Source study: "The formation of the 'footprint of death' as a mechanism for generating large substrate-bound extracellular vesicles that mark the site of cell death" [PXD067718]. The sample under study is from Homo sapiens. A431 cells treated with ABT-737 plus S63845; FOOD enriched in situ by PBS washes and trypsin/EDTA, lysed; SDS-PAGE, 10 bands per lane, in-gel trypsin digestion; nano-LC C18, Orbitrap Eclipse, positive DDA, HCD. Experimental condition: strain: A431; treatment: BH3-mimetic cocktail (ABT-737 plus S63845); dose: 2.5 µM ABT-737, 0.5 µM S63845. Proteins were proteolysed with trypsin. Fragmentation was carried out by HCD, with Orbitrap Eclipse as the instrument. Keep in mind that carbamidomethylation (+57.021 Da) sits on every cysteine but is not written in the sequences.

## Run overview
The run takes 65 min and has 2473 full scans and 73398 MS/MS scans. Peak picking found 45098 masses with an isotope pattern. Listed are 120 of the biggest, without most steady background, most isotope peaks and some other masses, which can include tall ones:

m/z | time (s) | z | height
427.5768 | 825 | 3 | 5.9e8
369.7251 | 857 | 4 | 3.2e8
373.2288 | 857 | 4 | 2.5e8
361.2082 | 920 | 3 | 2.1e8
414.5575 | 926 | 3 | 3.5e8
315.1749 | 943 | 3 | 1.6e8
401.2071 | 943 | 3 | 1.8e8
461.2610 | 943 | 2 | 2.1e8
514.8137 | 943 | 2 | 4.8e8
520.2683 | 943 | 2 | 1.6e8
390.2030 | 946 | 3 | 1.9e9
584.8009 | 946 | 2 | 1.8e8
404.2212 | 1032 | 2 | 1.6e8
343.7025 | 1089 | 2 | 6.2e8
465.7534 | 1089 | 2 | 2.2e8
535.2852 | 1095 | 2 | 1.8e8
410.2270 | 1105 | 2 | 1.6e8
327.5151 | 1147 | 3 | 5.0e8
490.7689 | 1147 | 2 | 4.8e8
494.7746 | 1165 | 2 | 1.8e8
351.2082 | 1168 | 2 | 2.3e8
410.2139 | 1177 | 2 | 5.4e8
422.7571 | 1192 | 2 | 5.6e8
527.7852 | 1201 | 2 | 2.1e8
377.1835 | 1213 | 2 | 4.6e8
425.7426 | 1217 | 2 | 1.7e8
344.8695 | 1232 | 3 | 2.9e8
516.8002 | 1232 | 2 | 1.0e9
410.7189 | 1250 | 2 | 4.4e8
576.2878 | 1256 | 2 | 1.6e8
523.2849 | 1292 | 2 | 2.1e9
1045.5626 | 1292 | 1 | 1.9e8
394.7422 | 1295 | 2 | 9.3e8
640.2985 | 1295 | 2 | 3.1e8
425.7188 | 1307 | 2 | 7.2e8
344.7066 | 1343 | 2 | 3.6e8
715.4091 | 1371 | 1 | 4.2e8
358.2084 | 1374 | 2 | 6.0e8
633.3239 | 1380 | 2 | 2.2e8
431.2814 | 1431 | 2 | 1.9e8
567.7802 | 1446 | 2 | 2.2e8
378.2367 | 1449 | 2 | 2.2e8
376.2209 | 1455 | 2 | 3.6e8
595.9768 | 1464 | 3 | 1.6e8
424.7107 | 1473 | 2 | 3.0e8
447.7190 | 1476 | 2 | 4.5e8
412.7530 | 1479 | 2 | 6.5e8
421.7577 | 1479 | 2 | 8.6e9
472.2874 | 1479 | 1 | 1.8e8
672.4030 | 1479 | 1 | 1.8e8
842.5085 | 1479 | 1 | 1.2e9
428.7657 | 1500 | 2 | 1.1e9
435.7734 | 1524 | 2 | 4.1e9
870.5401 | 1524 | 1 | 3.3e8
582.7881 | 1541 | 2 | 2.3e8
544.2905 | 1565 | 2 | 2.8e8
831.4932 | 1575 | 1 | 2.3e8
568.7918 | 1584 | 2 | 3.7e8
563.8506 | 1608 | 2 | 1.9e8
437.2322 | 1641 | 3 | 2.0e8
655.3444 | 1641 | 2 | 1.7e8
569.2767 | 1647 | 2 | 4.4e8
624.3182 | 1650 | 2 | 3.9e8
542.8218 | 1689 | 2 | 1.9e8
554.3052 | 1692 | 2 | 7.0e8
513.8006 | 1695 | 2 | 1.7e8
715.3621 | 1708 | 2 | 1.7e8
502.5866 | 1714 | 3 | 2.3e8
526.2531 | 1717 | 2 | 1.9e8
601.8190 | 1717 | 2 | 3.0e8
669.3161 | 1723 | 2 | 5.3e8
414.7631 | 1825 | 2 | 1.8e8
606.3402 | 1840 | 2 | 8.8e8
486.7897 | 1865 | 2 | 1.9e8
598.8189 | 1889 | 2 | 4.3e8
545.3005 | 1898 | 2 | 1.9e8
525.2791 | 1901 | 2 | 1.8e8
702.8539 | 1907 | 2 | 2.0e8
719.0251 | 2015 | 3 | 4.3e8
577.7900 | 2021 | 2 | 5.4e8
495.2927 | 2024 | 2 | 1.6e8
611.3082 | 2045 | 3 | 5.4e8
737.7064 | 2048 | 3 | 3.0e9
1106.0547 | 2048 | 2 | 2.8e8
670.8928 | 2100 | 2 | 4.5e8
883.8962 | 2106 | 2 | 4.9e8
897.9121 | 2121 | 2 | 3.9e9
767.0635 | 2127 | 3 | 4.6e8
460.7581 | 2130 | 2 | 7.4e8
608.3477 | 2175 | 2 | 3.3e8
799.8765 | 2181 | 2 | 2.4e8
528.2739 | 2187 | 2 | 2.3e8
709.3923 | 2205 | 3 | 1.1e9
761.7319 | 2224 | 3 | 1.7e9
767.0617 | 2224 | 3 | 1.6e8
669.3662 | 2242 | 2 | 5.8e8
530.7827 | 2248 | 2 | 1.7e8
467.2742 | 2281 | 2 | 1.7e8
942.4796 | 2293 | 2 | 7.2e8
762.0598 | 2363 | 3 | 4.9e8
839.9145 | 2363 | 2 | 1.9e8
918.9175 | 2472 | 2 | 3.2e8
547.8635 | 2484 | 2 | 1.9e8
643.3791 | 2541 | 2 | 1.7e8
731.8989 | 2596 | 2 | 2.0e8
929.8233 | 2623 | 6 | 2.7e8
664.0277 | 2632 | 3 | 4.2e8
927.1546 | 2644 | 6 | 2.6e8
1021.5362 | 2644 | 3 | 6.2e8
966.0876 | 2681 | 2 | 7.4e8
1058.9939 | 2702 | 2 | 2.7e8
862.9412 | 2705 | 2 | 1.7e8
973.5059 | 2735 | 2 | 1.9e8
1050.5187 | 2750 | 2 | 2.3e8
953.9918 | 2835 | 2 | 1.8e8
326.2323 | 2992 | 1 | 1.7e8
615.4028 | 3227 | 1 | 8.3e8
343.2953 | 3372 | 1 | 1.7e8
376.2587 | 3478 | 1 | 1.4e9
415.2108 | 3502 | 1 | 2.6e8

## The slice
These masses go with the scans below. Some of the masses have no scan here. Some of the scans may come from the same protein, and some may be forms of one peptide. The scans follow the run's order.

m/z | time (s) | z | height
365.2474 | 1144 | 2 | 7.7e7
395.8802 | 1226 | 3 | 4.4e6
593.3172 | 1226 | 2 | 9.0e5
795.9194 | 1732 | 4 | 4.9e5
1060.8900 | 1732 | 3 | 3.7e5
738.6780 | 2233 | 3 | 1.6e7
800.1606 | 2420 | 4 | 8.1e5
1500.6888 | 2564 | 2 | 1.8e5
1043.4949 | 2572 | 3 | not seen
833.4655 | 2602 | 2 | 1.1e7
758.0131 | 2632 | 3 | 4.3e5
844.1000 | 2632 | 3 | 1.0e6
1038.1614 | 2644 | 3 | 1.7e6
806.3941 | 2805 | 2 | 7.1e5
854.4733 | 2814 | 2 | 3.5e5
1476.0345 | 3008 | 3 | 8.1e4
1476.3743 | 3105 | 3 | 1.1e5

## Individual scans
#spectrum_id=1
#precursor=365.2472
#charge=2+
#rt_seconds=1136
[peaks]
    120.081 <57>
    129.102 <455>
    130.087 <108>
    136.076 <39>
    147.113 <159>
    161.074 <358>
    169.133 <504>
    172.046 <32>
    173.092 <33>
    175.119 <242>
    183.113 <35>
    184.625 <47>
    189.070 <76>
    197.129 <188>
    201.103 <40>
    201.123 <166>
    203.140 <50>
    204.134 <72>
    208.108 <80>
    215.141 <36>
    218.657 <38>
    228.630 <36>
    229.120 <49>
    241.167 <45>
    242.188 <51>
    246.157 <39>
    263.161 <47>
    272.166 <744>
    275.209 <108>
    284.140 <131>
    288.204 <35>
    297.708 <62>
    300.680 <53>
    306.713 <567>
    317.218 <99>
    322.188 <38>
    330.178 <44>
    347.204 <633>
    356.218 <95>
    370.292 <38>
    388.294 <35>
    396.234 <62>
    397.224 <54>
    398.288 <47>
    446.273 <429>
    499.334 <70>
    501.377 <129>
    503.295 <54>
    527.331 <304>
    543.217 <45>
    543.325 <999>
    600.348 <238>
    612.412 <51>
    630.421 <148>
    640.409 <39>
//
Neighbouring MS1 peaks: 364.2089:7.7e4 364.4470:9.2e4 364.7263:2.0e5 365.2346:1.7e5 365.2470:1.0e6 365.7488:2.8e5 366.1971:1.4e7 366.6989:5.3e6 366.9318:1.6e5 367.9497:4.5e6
Identified fragments:
y1-H2O 129.102
y1-NH3 130.087
y1 147.113
b2-H2O 183.113
b2 201.123
y2 204.134
y3 317.218
y6-H2O 612.412
y6 630.421
Candidate sequences: {"VTVLLGK": "95%"}
From: Protein NLRC5 (NLRC5, Q86WI3)

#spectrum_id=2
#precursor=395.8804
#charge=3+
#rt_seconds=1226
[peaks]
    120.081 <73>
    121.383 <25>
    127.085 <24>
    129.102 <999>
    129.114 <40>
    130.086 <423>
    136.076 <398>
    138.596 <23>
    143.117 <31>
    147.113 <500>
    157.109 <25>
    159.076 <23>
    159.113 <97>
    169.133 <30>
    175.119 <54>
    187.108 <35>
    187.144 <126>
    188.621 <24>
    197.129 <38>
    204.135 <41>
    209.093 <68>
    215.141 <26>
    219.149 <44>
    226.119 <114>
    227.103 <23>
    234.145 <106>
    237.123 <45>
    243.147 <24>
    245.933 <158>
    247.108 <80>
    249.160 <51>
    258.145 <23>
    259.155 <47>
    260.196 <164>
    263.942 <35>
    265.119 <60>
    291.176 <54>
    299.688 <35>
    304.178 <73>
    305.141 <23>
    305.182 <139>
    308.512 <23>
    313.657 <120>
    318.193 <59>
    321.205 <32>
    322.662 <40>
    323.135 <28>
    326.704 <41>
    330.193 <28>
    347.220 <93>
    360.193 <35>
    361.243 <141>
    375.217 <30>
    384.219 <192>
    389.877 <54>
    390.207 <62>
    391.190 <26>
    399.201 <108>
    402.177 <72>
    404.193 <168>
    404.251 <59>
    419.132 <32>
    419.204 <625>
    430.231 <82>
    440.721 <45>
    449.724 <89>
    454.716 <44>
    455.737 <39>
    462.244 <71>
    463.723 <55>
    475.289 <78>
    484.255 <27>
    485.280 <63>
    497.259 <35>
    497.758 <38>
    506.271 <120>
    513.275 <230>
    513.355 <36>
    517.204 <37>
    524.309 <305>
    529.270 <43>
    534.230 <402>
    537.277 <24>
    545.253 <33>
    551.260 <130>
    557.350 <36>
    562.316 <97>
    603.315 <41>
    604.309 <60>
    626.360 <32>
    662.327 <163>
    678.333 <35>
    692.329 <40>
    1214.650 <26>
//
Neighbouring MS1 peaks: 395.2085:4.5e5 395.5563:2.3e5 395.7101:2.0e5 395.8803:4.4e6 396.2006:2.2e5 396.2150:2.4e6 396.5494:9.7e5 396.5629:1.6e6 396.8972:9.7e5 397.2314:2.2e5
Identified fragments:
imm. F 120.081
y1-H2O 129.102
a1 129.114
y1-NH3 130.086
imm. Y 136.076
y1 147.113
internal TL-CO 187.144
internal TL-H2O 197.129
internal TL 215.141
internal YT-CO 237.123
internal YT-H2O 247.108
y2 260.196
internal YT 265.119
b2 304.178
y5-NH3^2+ 318.193
b5-H2O^2+ 322.662
y5^2+ 326.704
y3 361.243
y6-H2O^2+ 375.217
y6^2+ 384.219
precursor-H2O^3+ 389.877
precursor-NH3^3+ 390.207
b3-NH3 402.177
b6-H2O^2+ 404.193
b3 419.204
b7-H2O^2+ 454.716
b7^2+ 463.723
b4-NH3 517.204
y4 524.309
b4 534.230
b5 662.327
Candidate sequences: {"RFDDKYTLK": "99%"}
From: Signal peptidase complex subunit 2 (SPCS2, Q15005)

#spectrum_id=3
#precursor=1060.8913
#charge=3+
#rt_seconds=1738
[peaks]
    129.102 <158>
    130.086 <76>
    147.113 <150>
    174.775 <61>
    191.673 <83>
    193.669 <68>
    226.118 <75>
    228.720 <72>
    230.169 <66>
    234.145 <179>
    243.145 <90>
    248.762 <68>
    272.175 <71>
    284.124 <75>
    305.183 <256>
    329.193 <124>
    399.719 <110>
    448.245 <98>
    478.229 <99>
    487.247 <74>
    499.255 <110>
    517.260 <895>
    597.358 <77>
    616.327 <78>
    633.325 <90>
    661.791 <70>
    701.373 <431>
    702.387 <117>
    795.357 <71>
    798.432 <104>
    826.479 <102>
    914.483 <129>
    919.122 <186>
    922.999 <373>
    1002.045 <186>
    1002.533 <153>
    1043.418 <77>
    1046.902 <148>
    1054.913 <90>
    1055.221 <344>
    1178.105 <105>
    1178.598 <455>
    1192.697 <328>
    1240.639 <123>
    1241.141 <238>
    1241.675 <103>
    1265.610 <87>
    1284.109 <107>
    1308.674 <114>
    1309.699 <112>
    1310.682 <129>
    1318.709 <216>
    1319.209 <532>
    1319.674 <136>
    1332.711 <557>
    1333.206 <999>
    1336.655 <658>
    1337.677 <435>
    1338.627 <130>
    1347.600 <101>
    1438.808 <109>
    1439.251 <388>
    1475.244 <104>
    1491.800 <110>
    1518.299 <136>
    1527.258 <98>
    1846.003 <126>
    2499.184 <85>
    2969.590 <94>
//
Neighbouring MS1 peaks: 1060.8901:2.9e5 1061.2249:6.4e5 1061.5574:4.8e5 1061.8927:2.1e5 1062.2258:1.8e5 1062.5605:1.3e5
Identified fragments:
y1-H2O 129.102
y1-NH3 130.086
y1 147.113
internal PQ 226.118
y2 234.145
internal PAD 284.124
y3 305.183
b3 329.193
b8^2+ 399.719
b9^2+ 448.245
internal PPPAD 478.229
y5-H2O 499.255
y5 517.260
y6 616.327
b13^2+ 633.325
b7 701.373
b8 798.432
y8 826.479
y17-NH3^2+ 914.483
y17^2+ 922.999
y19^2+ 1002.045
precursor-NH3^3+ 1055.221
b23^2+ 1178.105
b12 1178.598
y11 1192.697
y24^2+ 1240.639
y24^2+ iso1 1241.141
b13 1265.610
a14 1308.674
b26^2+ 1332.711
b26^2+ iso1 1333.206
b14 1336.655
y14 1491.800
Candidate sequences: {"TARPFGAPPPADSAPQQNGQPLRPLVPDASK": "99%"}
From: PDZ and LIM domain protein 7 (PDLIM7, Q9NR12)

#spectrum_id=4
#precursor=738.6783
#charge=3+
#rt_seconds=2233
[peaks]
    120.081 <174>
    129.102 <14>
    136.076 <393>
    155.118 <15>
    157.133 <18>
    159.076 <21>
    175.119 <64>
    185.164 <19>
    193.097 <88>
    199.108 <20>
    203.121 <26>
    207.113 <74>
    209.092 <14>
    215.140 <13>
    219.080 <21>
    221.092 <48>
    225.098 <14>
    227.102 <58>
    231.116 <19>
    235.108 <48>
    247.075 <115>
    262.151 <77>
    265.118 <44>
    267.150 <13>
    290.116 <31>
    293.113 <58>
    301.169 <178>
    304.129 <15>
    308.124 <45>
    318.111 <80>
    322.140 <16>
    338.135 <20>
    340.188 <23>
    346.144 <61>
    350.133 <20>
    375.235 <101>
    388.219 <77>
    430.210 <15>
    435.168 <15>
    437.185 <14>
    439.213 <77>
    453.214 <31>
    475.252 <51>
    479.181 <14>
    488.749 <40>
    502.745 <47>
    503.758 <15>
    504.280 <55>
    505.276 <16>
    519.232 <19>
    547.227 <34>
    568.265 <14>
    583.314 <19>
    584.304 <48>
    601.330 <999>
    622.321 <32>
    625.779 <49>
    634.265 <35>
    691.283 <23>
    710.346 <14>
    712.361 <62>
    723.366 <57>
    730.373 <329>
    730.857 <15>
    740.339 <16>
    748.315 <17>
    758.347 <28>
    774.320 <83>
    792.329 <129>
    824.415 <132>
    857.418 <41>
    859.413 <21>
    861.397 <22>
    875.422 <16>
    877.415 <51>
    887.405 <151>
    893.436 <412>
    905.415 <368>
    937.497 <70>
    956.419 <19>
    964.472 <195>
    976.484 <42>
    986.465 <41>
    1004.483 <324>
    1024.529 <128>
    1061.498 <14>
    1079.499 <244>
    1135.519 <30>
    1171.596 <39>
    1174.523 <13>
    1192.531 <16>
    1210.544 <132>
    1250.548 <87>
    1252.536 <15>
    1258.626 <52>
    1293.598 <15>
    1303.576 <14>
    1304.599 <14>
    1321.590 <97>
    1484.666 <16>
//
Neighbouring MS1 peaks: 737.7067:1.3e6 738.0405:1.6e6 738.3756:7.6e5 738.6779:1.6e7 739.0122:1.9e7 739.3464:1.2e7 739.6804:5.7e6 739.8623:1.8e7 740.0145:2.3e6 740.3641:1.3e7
Identified fragments:
imm. F 120.081
imm. Y 136.076
internal GT 159.076
y1 175.119
internal EP-CO 199.108
internal VM-CO 203.121
internal AY-CO 207.113
internal EP-H2O 209.092
internal TL 215.140
internal MD-CO 219.080
internal HS 225.098
internal EP 227.102
internal VM 231.116
internal AY 235.108
internal MD 247.075
y2 262.151
internal YE-CO 265.118
a2 267.150
internal YE 293.113
y5^2+ 301.169
internal MDA 318.111
internal PEI 340.188
b6^2+ 346.144
internal DAY 350.133
y3 375.235
b8^2+ 453.214
internal DAYE 479.181
b9^2+ 502.745
y4 504.280
a4 519.232
b4 547.227
b10^2+ 568.265
y5-H2O 583.314
y5-NH3 584.304
y5 601.330
b11^2+ 625.779
b5 634.265
b6 691.283
y6-H2O 712.361
y6 730.373
b7-H2O 774.320
b7 792.329
y7-H2O 875.422
a8 877.415
b8-H2O 887.405
y7 893.436
b8 905.415
y8 964.472
a9 976.484
b9-H2O 986.465
b9 1004.483
y9-H2O 1061.498
y9 1079.499
b10 1135.519
y10-H2O 1192.531
y10 1210.544
b11 1250.548
a12 1293.598
b12-H2O 1303.576
b12 1321.590
Candidate sequences: {"FFDHSGTLVMDAYEPEISR": "99%"}
From: Signal peptidase complex subunit 2 (SPCS2, Q15005)

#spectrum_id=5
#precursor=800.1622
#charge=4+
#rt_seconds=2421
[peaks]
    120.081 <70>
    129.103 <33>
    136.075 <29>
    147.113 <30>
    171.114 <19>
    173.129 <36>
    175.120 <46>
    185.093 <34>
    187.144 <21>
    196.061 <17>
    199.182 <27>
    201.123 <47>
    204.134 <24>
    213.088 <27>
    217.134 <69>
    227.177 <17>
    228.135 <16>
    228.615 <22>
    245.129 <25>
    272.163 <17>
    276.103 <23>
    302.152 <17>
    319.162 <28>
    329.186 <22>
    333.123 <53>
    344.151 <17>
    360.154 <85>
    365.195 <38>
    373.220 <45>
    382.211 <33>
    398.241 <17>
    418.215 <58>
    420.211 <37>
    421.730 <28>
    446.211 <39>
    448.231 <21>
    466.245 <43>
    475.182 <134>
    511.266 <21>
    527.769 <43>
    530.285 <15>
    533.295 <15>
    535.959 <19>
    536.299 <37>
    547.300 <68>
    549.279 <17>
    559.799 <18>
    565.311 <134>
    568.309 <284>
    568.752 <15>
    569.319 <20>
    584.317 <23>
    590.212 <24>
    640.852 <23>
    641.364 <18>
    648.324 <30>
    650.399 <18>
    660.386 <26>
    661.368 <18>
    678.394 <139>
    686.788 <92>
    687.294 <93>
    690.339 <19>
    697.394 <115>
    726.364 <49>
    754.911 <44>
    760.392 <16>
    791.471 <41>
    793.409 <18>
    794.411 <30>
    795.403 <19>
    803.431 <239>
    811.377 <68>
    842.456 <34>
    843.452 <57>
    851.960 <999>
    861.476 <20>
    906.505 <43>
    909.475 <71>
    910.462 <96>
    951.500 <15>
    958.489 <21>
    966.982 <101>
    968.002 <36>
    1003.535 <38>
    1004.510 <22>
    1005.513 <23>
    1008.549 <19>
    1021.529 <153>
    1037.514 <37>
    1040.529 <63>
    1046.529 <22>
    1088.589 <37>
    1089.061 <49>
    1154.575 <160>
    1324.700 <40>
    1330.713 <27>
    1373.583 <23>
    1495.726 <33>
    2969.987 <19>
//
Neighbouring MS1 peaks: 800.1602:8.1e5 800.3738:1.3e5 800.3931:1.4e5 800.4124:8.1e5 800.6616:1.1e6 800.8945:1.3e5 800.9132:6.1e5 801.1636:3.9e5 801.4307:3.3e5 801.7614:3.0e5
Identified fragments:
imm. F 120.081
internal TV-CO 173.129
y1 175.120
internal SP 185.093
internal IL-CO 199.182
internal TV 201.123
internal DP 213.088
internal PF-CO 217.134
internal IL 227.177
b2 228.135
internal PF 245.129
internal DPF 360.154
b3 365.195
y3 373.220
y7^2+ 421.730
b4-H2O 448.231
b4 466.245
internal DDPF 475.182
b9^2+ 511.266
y9^2+ 527.769
y14^3+ 535.959
b5-H2O 547.300
b10^2+ 559.799
b5 565.311
y15^3+ 568.309
y10^2+ 584.317
y11^2+ 640.852
a6 650.399
b6-H2O 660.386
b6-NH3 661.368
b6 678.394
y12^2+ 697.394
y19^3+ 726.364
y13^2+ 754.911
b7 791.471
y14^2+ 803.431
y7 842.456
y15-NH3^2+ 843.452
y15^2+ 851.960
b8 906.505
y16^2+ 909.475
y17-NH3^2+ 958.489
y17^2+ 966.982
b9-H2O 1003.535
b9-NH3 1004.510
b9-NH3 iso1 1005.513
b9 1021.529
y9-NH3 1037.514
y18^2+ 1040.529
y19^2+ 1089.061
b13 1495.726
Candidate sequences: {"INHTVILDDPFDDPPDLLIPDRSPEPTR": "99%"}
From: Peptidyl-prolyl cis-trans isomerase-like 4 (PPIL4, Q8WUA2)

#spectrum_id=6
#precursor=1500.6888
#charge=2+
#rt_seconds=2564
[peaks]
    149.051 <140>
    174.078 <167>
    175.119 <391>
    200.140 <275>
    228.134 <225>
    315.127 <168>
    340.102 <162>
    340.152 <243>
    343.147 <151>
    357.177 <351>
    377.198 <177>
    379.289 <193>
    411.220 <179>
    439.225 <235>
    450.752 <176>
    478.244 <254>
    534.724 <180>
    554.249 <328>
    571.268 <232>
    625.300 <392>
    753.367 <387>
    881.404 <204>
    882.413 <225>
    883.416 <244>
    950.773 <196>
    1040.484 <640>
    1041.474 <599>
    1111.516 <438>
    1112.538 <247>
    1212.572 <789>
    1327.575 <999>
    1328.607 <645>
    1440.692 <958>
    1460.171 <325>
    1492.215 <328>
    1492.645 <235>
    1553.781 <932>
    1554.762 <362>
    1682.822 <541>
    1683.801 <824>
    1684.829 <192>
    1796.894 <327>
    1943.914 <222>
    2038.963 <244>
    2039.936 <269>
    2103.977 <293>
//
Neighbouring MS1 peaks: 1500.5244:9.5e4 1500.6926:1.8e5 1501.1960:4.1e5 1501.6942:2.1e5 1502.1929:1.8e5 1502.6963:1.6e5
Identified fragments:
y1 175.119
a2 200.140
b2 228.134
b3-NH3 340.152
b3 357.177
y3 377.198
b4-NH3 439.225
y4 478.244
b5-NH3 554.249
b5 571.268
y6 753.367
b8-NH3 881.404
y7 882.413
y7 iso1 883.416
y9 1040.484
y10 1111.516
y11 1212.572
y12 1327.575
y13 1440.692
y14 1553.781
y15 1682.822
y18-CH4SO 2038.963
Candidate sequences: {"QVEVDAQQCM[Oxidation]LEILDTAGTEQFTAMR": "99%"}
From: Ras-related protein Rap-1b (RAP1B, P61224) (or a close relative)

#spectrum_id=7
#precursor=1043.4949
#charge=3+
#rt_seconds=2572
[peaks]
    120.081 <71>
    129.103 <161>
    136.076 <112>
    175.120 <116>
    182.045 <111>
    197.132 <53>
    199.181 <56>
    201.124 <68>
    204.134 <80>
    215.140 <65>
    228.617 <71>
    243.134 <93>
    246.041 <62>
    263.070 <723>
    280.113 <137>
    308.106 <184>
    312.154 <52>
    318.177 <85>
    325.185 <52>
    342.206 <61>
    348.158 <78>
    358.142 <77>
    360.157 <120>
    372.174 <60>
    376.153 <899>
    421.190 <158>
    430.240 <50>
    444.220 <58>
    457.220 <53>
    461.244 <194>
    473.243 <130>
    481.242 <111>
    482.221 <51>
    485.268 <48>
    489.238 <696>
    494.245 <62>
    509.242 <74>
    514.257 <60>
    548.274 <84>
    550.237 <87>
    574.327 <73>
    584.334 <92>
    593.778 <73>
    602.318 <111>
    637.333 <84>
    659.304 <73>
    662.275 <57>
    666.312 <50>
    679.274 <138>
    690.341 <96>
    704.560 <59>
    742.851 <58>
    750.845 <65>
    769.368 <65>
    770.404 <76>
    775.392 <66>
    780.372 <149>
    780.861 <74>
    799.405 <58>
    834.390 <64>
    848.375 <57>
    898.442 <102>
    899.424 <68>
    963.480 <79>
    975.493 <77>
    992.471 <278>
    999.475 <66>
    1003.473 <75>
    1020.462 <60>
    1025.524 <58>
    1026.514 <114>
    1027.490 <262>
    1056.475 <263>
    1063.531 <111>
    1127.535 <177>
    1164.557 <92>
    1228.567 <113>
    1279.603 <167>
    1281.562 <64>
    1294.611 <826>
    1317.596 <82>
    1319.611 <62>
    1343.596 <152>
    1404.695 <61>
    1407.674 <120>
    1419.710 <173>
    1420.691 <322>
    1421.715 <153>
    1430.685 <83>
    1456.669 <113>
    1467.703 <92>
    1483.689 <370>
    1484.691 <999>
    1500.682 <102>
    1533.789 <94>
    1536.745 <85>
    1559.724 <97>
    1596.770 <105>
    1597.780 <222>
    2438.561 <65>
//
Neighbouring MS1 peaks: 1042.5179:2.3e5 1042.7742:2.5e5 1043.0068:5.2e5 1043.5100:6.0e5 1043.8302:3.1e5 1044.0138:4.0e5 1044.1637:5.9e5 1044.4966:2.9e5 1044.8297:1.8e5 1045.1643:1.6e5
Identified fragments:
b2-H2O^2+ 120.081
y1 175.120
y5-H2O^2+ 312.154
y4-CH4SO 430.240
b4 485.268
y4 494.245
b5 584.334
b10^2+ 593.778
b11^2+ 659.304
y6 769.368
b7 770.404
b13^2+ 780.372
b17-H2O^2+ 992.471
y8 999.475
b9 1026.514
y9 1056.475
y10 1127.535
y11 1228.567
y12-CH4SO 1279.603
b11 1317.596
y12 1343.596
b12 1430.685
y13 1456.669
y26^2+ 1500.682
b13 1559.724
Candidate sequences: {"KQVEVDAQQCMLEILDTAGTEQFTAM[Oxidation]R": "99%"}
From: Ras-related protein Rap-1b (RAP1B, P61224)
Likely also present: DM[Oxidation]IILPEM[Oxidation]VGSMVGVYNGK, 2+, precursor 1043.01. Ions: y2 204.134, b2 263.070, y3 318.177, b3 376.153, y4 481.242, b4 489.238, y6 637.333, y14 1483.689

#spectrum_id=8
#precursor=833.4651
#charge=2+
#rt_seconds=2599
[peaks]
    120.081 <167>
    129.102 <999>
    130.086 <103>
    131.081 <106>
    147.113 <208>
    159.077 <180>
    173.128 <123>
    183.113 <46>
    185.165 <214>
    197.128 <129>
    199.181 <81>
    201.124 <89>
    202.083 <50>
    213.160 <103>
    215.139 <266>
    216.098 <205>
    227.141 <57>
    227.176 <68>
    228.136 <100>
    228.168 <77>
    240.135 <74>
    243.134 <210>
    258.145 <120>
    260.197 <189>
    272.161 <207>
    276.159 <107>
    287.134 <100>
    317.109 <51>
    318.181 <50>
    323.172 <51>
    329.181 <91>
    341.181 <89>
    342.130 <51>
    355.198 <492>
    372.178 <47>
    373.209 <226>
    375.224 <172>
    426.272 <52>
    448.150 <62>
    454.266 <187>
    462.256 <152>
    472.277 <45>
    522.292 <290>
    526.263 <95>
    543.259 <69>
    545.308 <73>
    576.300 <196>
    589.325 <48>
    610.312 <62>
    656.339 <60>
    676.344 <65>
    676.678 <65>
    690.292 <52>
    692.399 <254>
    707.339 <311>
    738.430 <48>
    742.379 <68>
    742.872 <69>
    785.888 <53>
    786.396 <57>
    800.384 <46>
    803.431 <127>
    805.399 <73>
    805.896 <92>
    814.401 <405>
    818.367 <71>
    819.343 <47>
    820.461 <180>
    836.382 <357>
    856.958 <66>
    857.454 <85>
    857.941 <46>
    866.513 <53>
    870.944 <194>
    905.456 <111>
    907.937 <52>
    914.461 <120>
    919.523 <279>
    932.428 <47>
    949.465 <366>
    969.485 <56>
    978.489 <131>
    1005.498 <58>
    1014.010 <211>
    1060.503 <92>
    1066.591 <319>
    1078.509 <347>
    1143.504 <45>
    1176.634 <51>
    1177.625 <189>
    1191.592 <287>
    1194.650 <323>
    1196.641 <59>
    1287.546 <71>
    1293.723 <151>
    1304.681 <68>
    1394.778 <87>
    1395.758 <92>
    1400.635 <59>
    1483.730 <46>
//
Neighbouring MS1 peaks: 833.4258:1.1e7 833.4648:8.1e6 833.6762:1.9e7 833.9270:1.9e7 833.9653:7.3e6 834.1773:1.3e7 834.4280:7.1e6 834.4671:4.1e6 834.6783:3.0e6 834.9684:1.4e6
Identified fragments:
imm. F 120.081
y1-H2O 129.102
y1-NH3 130.086
a2 131.081
y1 147.113
b2 159.077
y2-H2O 258.145
b3 272.161
y2 276.159
internal GIF 318.181
internal TVQ 329.181
b4-H2O 355.198
b4 373.209
y3 375.224
b5-H2O 454.266
b5 472.277
y4 522.292
y6 692.399
y7-NH3 803.431
y7 820.461
y8 919.523
y9 1066.591
y10-H2O 1176.634
y10-NH3 1177.625
y10 1194.650
y11 1293.723
y12 1394.778
Candidate sequences: {"SALTVQFVQGIFVEK": "99%"}
From: Ras-related protein Rap-1b (RAP1B, P61224) (or a close relative)
Likely also present: IVKPNGEKPDEFESGISQALLELEMNSDLK, 4+, precursor 833.42. Ions: b2 213.160, y2 260.197, y4 462.256, y5 576.300, y6 707.339, y7 836.382, b8 866.513, y8 949.465, y9 1078.509, y10 1191.592, y11 1304.681

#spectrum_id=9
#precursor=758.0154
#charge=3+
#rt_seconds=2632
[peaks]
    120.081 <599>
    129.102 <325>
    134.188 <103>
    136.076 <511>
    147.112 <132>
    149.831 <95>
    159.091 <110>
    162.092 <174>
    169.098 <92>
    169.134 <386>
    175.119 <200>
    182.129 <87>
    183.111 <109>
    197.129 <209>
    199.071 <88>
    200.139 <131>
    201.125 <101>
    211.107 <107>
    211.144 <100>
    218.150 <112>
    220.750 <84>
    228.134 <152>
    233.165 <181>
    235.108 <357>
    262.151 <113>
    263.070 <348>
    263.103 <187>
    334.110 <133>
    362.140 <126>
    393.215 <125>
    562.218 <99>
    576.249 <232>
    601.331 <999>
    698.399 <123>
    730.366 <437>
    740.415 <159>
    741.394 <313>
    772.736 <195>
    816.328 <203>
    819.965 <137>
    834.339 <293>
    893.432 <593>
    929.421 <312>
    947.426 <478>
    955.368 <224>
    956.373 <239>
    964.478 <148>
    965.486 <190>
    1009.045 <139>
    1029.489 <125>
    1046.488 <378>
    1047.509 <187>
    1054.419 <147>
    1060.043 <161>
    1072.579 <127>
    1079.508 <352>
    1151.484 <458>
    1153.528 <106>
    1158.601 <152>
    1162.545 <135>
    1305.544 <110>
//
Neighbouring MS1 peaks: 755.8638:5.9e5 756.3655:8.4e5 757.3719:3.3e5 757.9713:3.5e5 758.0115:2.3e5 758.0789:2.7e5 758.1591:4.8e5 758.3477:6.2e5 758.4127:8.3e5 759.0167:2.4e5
Relative to scan 4, this peptide measures about 58.01 Da heavier. The peaks in common include scan 4's y1, y2, y5, y6, y7, y8 and y9.
Identified fragments:
imm. F 120.081
imm. Y 136.076
a1 162.092
y1 175.119
internal IS-H2O 183.111
internal IS 201.125
internal AY 235.108
y2 262.151
internal M[Oxidation]D 263.070
internal FD 263.103
internal VM[Oxidation]D 362.140
y5 601.331
y6 730.366
b7-H2O 816.328
b7 834.339
y7 893.432
b8-H2O 929.421
b8 947.426
y8 964.478
b9 1046.488
y9 1079.508
Candidate sequences: {"[Acetyl]-FFDHSGTLVM[Oxidation]DAYEPEISR": "50%"}
From: Signal peptidase complex subunit 2 (SPCS2, Q15005), if the peptide is right

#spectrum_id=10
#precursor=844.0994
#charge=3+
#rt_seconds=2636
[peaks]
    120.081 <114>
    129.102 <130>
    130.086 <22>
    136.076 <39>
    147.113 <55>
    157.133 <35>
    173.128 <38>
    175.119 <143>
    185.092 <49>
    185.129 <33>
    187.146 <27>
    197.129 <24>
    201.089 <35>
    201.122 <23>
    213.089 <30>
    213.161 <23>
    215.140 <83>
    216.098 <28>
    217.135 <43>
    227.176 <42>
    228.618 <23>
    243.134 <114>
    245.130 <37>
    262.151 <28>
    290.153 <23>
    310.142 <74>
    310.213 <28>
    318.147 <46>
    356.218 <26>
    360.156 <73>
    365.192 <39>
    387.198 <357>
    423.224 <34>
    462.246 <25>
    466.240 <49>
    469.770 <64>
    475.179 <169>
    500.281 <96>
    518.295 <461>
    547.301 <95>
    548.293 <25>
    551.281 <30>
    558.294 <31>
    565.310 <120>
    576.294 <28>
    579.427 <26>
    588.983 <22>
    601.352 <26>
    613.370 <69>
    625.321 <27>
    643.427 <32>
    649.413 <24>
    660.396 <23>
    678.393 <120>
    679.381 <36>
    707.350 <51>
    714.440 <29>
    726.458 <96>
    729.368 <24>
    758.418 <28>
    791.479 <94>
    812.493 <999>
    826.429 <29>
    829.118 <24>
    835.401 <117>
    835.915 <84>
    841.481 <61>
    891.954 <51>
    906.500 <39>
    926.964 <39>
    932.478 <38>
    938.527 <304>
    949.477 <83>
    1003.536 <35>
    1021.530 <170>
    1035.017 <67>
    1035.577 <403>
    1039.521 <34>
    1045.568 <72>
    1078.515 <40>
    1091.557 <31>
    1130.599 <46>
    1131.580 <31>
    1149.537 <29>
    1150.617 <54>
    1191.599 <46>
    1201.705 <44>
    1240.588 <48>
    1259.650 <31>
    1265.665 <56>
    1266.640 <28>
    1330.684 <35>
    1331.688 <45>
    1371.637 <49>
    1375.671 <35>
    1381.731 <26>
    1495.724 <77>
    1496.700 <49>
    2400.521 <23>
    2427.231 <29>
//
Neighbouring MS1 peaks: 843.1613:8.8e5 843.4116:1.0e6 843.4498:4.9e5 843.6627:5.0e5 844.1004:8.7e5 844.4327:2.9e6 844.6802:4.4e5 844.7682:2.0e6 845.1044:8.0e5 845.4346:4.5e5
Compared with scan 5, this peptide measures about 667.34 Da lighter. The peaks in common include scan 5's b4, b5, b6, b7, b8, b9, b13 and y1. Moved by the same mass, divided by the ion's charge: scan 5's y14^2+ to 469.770 (y8^2+ here), y15^2+ to 518.295 (y9^2+ here).
Identified fragments:
imm. F 120.081
internal TV-CO 173.128
y1 175.119
internal DP-CO 185.092
internal TV 201.122
internal DP 213.089
internal VI 213.161
internal PF-CO 217.135
internal IL 227.176
internal PF 245.130
internal DPP 310.142
internal DPF 360.156
b3 365.192
y3 387.198
internal PPDL 423.224
b4 466.240
y8^2+ 469.770
internal DDPF 475.179
y4 500.281
y9^2+ 518.295
b5-H2O 547.301
b5-NH3 548.293
b10-NH3^2+ 551.281
b5 565.310
y5 613.370
b6 678.393
y6 726.458
b7 791.479
y7 841.481
b8 906.500
y16^2+ 926.964
y8 938.527
b9-H2O 1003.536
b9 1021.530
y9 1035.577
y10 1150.617
b11 1265.665
b13 1495.724
Candidate sequences: {"INHTVILDDPFDDPPDLLIPDR": "99%"}
From: Peptidyl-prolyl cis-trans isomerase-like 4 (PPIL4, Q8WUA2)

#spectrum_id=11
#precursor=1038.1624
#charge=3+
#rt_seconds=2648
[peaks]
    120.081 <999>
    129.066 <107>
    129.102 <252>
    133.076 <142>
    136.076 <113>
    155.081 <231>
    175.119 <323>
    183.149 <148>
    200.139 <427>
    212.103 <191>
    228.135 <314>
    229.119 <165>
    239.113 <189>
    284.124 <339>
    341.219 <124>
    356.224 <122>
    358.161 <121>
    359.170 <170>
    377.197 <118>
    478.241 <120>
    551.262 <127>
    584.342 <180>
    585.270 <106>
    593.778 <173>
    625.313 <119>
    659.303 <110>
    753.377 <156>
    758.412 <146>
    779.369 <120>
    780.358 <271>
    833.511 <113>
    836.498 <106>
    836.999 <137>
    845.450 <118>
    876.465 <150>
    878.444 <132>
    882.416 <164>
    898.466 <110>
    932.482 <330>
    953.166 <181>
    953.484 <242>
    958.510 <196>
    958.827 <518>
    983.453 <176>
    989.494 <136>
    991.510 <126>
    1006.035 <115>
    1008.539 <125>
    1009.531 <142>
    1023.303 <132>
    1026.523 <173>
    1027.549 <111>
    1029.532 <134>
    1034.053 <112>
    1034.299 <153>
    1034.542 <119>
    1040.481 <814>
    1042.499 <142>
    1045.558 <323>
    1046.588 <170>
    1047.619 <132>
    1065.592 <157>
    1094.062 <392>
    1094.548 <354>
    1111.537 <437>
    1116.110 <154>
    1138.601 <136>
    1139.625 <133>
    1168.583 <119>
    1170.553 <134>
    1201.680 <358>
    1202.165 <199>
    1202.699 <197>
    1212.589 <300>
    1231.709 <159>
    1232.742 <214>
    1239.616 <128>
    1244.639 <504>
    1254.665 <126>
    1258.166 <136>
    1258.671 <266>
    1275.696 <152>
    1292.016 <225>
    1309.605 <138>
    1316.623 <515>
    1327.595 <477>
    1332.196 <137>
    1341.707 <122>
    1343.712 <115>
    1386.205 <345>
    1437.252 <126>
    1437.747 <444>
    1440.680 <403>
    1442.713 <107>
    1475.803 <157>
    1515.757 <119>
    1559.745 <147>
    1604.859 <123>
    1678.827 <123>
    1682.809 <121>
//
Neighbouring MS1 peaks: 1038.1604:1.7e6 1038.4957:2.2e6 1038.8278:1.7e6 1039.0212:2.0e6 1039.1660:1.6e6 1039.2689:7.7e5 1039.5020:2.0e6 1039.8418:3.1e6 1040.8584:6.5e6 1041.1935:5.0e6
Compared with scan 7, this peptide measures about 16.00 Da lighter. Shared peaks include that scan's b5, b9, b10^2+, b11^2+, b13, b13^2+ and y1. Shifted by that mass: that scan's y4 to 478.241, y6 to 753.377, y9 to 1040.481, y10 to 1111.537, y11 to 1212.589.
Identified fragments:
b2-H2O^2+ 120.081
y1 175.119
b3 356.224
y3 377.197
y4 478.241
b5 584.342
b10-NH3^2+ 585.270
b10^2+ 593.778
y5 625.313
b11^2+ 659.303
y6 753.377
b13^2+ 780.358
y7 882.416
b8 898.466
y8 983.453
b9 1026.523
y9 1040.481
y10 1111.537
y11 1212.589
y12-H2O 1309.605
y12 1327.595
y13 1440.680
b13 1559.745
y15 1682.809
Candidate sequences: {"KQVEVDAQQCMLEILDTAGTEQFTAMR": "99%"}
From: Ras-related protein Rap-1b (RAP1B, P61224)

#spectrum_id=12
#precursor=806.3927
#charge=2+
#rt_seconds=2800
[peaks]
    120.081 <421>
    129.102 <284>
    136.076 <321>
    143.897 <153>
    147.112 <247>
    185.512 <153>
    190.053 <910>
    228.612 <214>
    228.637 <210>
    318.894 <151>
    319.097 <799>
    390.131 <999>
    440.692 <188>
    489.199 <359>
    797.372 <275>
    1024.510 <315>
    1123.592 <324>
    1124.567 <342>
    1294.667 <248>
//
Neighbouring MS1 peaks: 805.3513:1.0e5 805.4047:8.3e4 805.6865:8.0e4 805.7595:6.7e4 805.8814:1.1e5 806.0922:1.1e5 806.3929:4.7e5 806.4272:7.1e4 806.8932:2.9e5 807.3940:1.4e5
Identified fragments:
y1-H2O 129.102
imm. Y 136.076
y1 147.112
b1 190.053
b2 319.097
b3 390.131
b4 489.199
y6 797.372
y8 1024.510
y9 1123.592
Candidate sequences: {"[Acetyl]-M[Oxidation]EAVVNLYQEVMK": "99%"}
From: Very long chain fatty acid elongase 1 (ELOVL1, Q9BW60)

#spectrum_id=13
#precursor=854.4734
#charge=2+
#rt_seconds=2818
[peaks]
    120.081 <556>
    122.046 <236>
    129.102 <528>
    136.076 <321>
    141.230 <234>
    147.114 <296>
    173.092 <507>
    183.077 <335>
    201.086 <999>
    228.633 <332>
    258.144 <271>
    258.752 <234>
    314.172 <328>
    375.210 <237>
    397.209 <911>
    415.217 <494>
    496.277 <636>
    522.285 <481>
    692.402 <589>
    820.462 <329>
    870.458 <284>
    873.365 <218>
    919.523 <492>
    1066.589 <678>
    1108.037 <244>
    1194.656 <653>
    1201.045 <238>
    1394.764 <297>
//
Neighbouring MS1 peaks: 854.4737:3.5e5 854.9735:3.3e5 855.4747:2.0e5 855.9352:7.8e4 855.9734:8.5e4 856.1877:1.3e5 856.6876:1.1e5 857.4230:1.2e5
Against scan 8, the neutral mass is about 42.02 Da heavier. The peaks in common include scan 8's y1, y4, y6, y7, y8, y9, y10 and y12. Moved by the same mass: that scan's b2 to 201.086, b3 to 314.172, b4 to 415.217.
Identified fragments:
imm. F 120.081
y1-H2O 129.102
y1 147.114
a2 173.092
b2-H2O 183.077
b2 201.086
y2-H2O 258.144
b3 314.172
b4-H2O 397.209
b4 415.217
b5-H2O 496.277
y4 522.285
y6 692.402
y7 820.462
b8-H2O 870.458
y8 919.523
y9 1066.589
y10 1194.656
y12 1394.764
Candidate sequences: {"[Acetyl]-SALTVQFVQGIFVEK": "90%"}
From: Ras-related protein Rap-1b (RAP1B, P61224) (or a close relative)

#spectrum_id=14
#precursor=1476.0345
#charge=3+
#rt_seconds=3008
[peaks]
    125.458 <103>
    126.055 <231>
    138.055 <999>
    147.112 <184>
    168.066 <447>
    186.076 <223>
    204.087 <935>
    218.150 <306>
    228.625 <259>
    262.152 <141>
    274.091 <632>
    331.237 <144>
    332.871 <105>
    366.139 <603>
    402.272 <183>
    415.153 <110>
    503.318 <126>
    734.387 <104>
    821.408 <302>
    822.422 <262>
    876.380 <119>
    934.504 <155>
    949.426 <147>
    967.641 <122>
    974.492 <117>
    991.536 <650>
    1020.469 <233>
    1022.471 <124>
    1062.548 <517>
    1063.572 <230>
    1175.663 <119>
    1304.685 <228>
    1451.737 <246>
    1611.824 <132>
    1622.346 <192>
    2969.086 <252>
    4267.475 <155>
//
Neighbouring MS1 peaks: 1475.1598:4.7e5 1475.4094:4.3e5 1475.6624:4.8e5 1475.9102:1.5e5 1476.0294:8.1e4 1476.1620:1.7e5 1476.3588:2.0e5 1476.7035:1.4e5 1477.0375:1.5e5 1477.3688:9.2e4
Identified fragments:
y1 147.112
y2 218.150
y3 331.237
y4 402.272
y5 503.318
y7 734.387
y8 821.408
y9 934.504
b8 949.426
y10-NH3 974.492
y10 991.536
b9 1020.469
y11 1062.548
y12 1175.663
y13 1304.685
y14 1451.737
Candidate sequences: {"YLSQEEAQAVDQELFNEYQFSVDQLM[Oxidation]ELAGLSCATAIAK": "90%"}
From: NAD(P)H-hydrate epimerase (NAXE, Q8NCW5)

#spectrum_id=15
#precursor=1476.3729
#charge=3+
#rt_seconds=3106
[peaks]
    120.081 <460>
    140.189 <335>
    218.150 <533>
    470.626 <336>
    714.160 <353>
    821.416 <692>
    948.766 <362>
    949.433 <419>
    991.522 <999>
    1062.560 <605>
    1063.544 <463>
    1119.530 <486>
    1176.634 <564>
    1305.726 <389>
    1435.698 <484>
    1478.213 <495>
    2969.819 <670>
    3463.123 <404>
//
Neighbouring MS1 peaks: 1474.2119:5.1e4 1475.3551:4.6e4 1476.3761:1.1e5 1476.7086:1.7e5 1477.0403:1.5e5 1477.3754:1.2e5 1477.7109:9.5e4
Identified fragments:
imm. F 120.081
y2 218.150
y8 821.416
b8 949.433
y10 991.522
y11 1062.560
b10 1119.530
Candidate sequences: {"YLSQEEAQAVDQELFNEYQFSVDQLM[Oxidation]ELAGLSCATAIAK with an M+1 precursor": "55%"}
From: NAD(P)H-hydrate epimerase (NAXE, Q8NCW5), if the peptide is right

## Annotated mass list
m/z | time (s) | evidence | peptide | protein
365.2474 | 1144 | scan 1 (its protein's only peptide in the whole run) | VTVLLGK | NLRC5 (rests on one peptide)
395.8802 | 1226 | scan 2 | RFDDKYTLK | SPCS2
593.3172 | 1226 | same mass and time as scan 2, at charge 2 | RFDDKYTLK | SPCS2
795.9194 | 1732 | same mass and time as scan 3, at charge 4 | TARPFGAPPPADSAPQQNGQPLRPLVPDASK | PDLIM7
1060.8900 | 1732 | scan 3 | TARPFGAPPPADSAPQQNGQPLRPLVPDASK | PDLIM7
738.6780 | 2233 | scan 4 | FFDHSGTLVMDAYEPEISR | SPCS2
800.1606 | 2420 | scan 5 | INHTVILDDPFDDPPDLLIPDRSPEPTR | PPIL4
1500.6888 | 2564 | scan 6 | QVEVDAQQCM[Oxidation]LEILDTAGTEQFTAMR | RAP1B (or a close relative)
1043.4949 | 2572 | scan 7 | KQVEVDAQQCMLEILDTAGTEQFTAM[Oxidation]R | RAP1B
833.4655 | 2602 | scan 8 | SALTVQFVQGIFVEK | RAP1B (or a close relative)
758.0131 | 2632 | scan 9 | [Acetyl]-FFDHSGTLVM[Oxidation]DAYEPEISR (uncertain) | SPCS2, if the peptide is right
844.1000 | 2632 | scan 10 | INHTVILDDPFDDPPDLLIPDR | PPIL4
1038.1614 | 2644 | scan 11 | KQVEVDAQQCMLEILDTAGTEQFTAMR | RAP1B
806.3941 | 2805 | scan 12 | [Acetyl]-M[Oxidation]EAVVNLYQEVMK | ELOVL1
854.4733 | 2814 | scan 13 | [Acetyl]-SALTVQFVQGIFVEK | RAP1B (or a close relative)
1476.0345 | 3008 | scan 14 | YLSQEEAQAVDQELFNEYQFSVDQLM[Oxidation]ELAGLSCATAIAK | NAXE
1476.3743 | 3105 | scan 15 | YLSQEEAQAVDQELFNEYQFSVDQLM[Oxidation]ELAGLSCATAIAK with an M+1 precursor (uncertain) | NAXE, if the peptide is right

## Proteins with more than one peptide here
- Scans 2 and 4: 2 peptides of Signal peptidase complex subunit 2 (SPCS2, Q15005). These scans cover residues 165-173 and 196-214 of its 226 residues. Scan 9 may belong here too.
- Scans 5 and 10: 2 peptides of Peptidyl-prolyl cis-trans isomerase-like 4 (PPIL4, Q8WUA2). These scans cover residues 156-183 of its 492 residues.
- Scans 6, 7, 8, 11 and 13: 3 peptides of Ras-related protein Rap-1b (RAP1B, P61224). These scans cover residues 17-31 and 42-68 of its 184 residues. 2 of the peptides could also come from a close relative.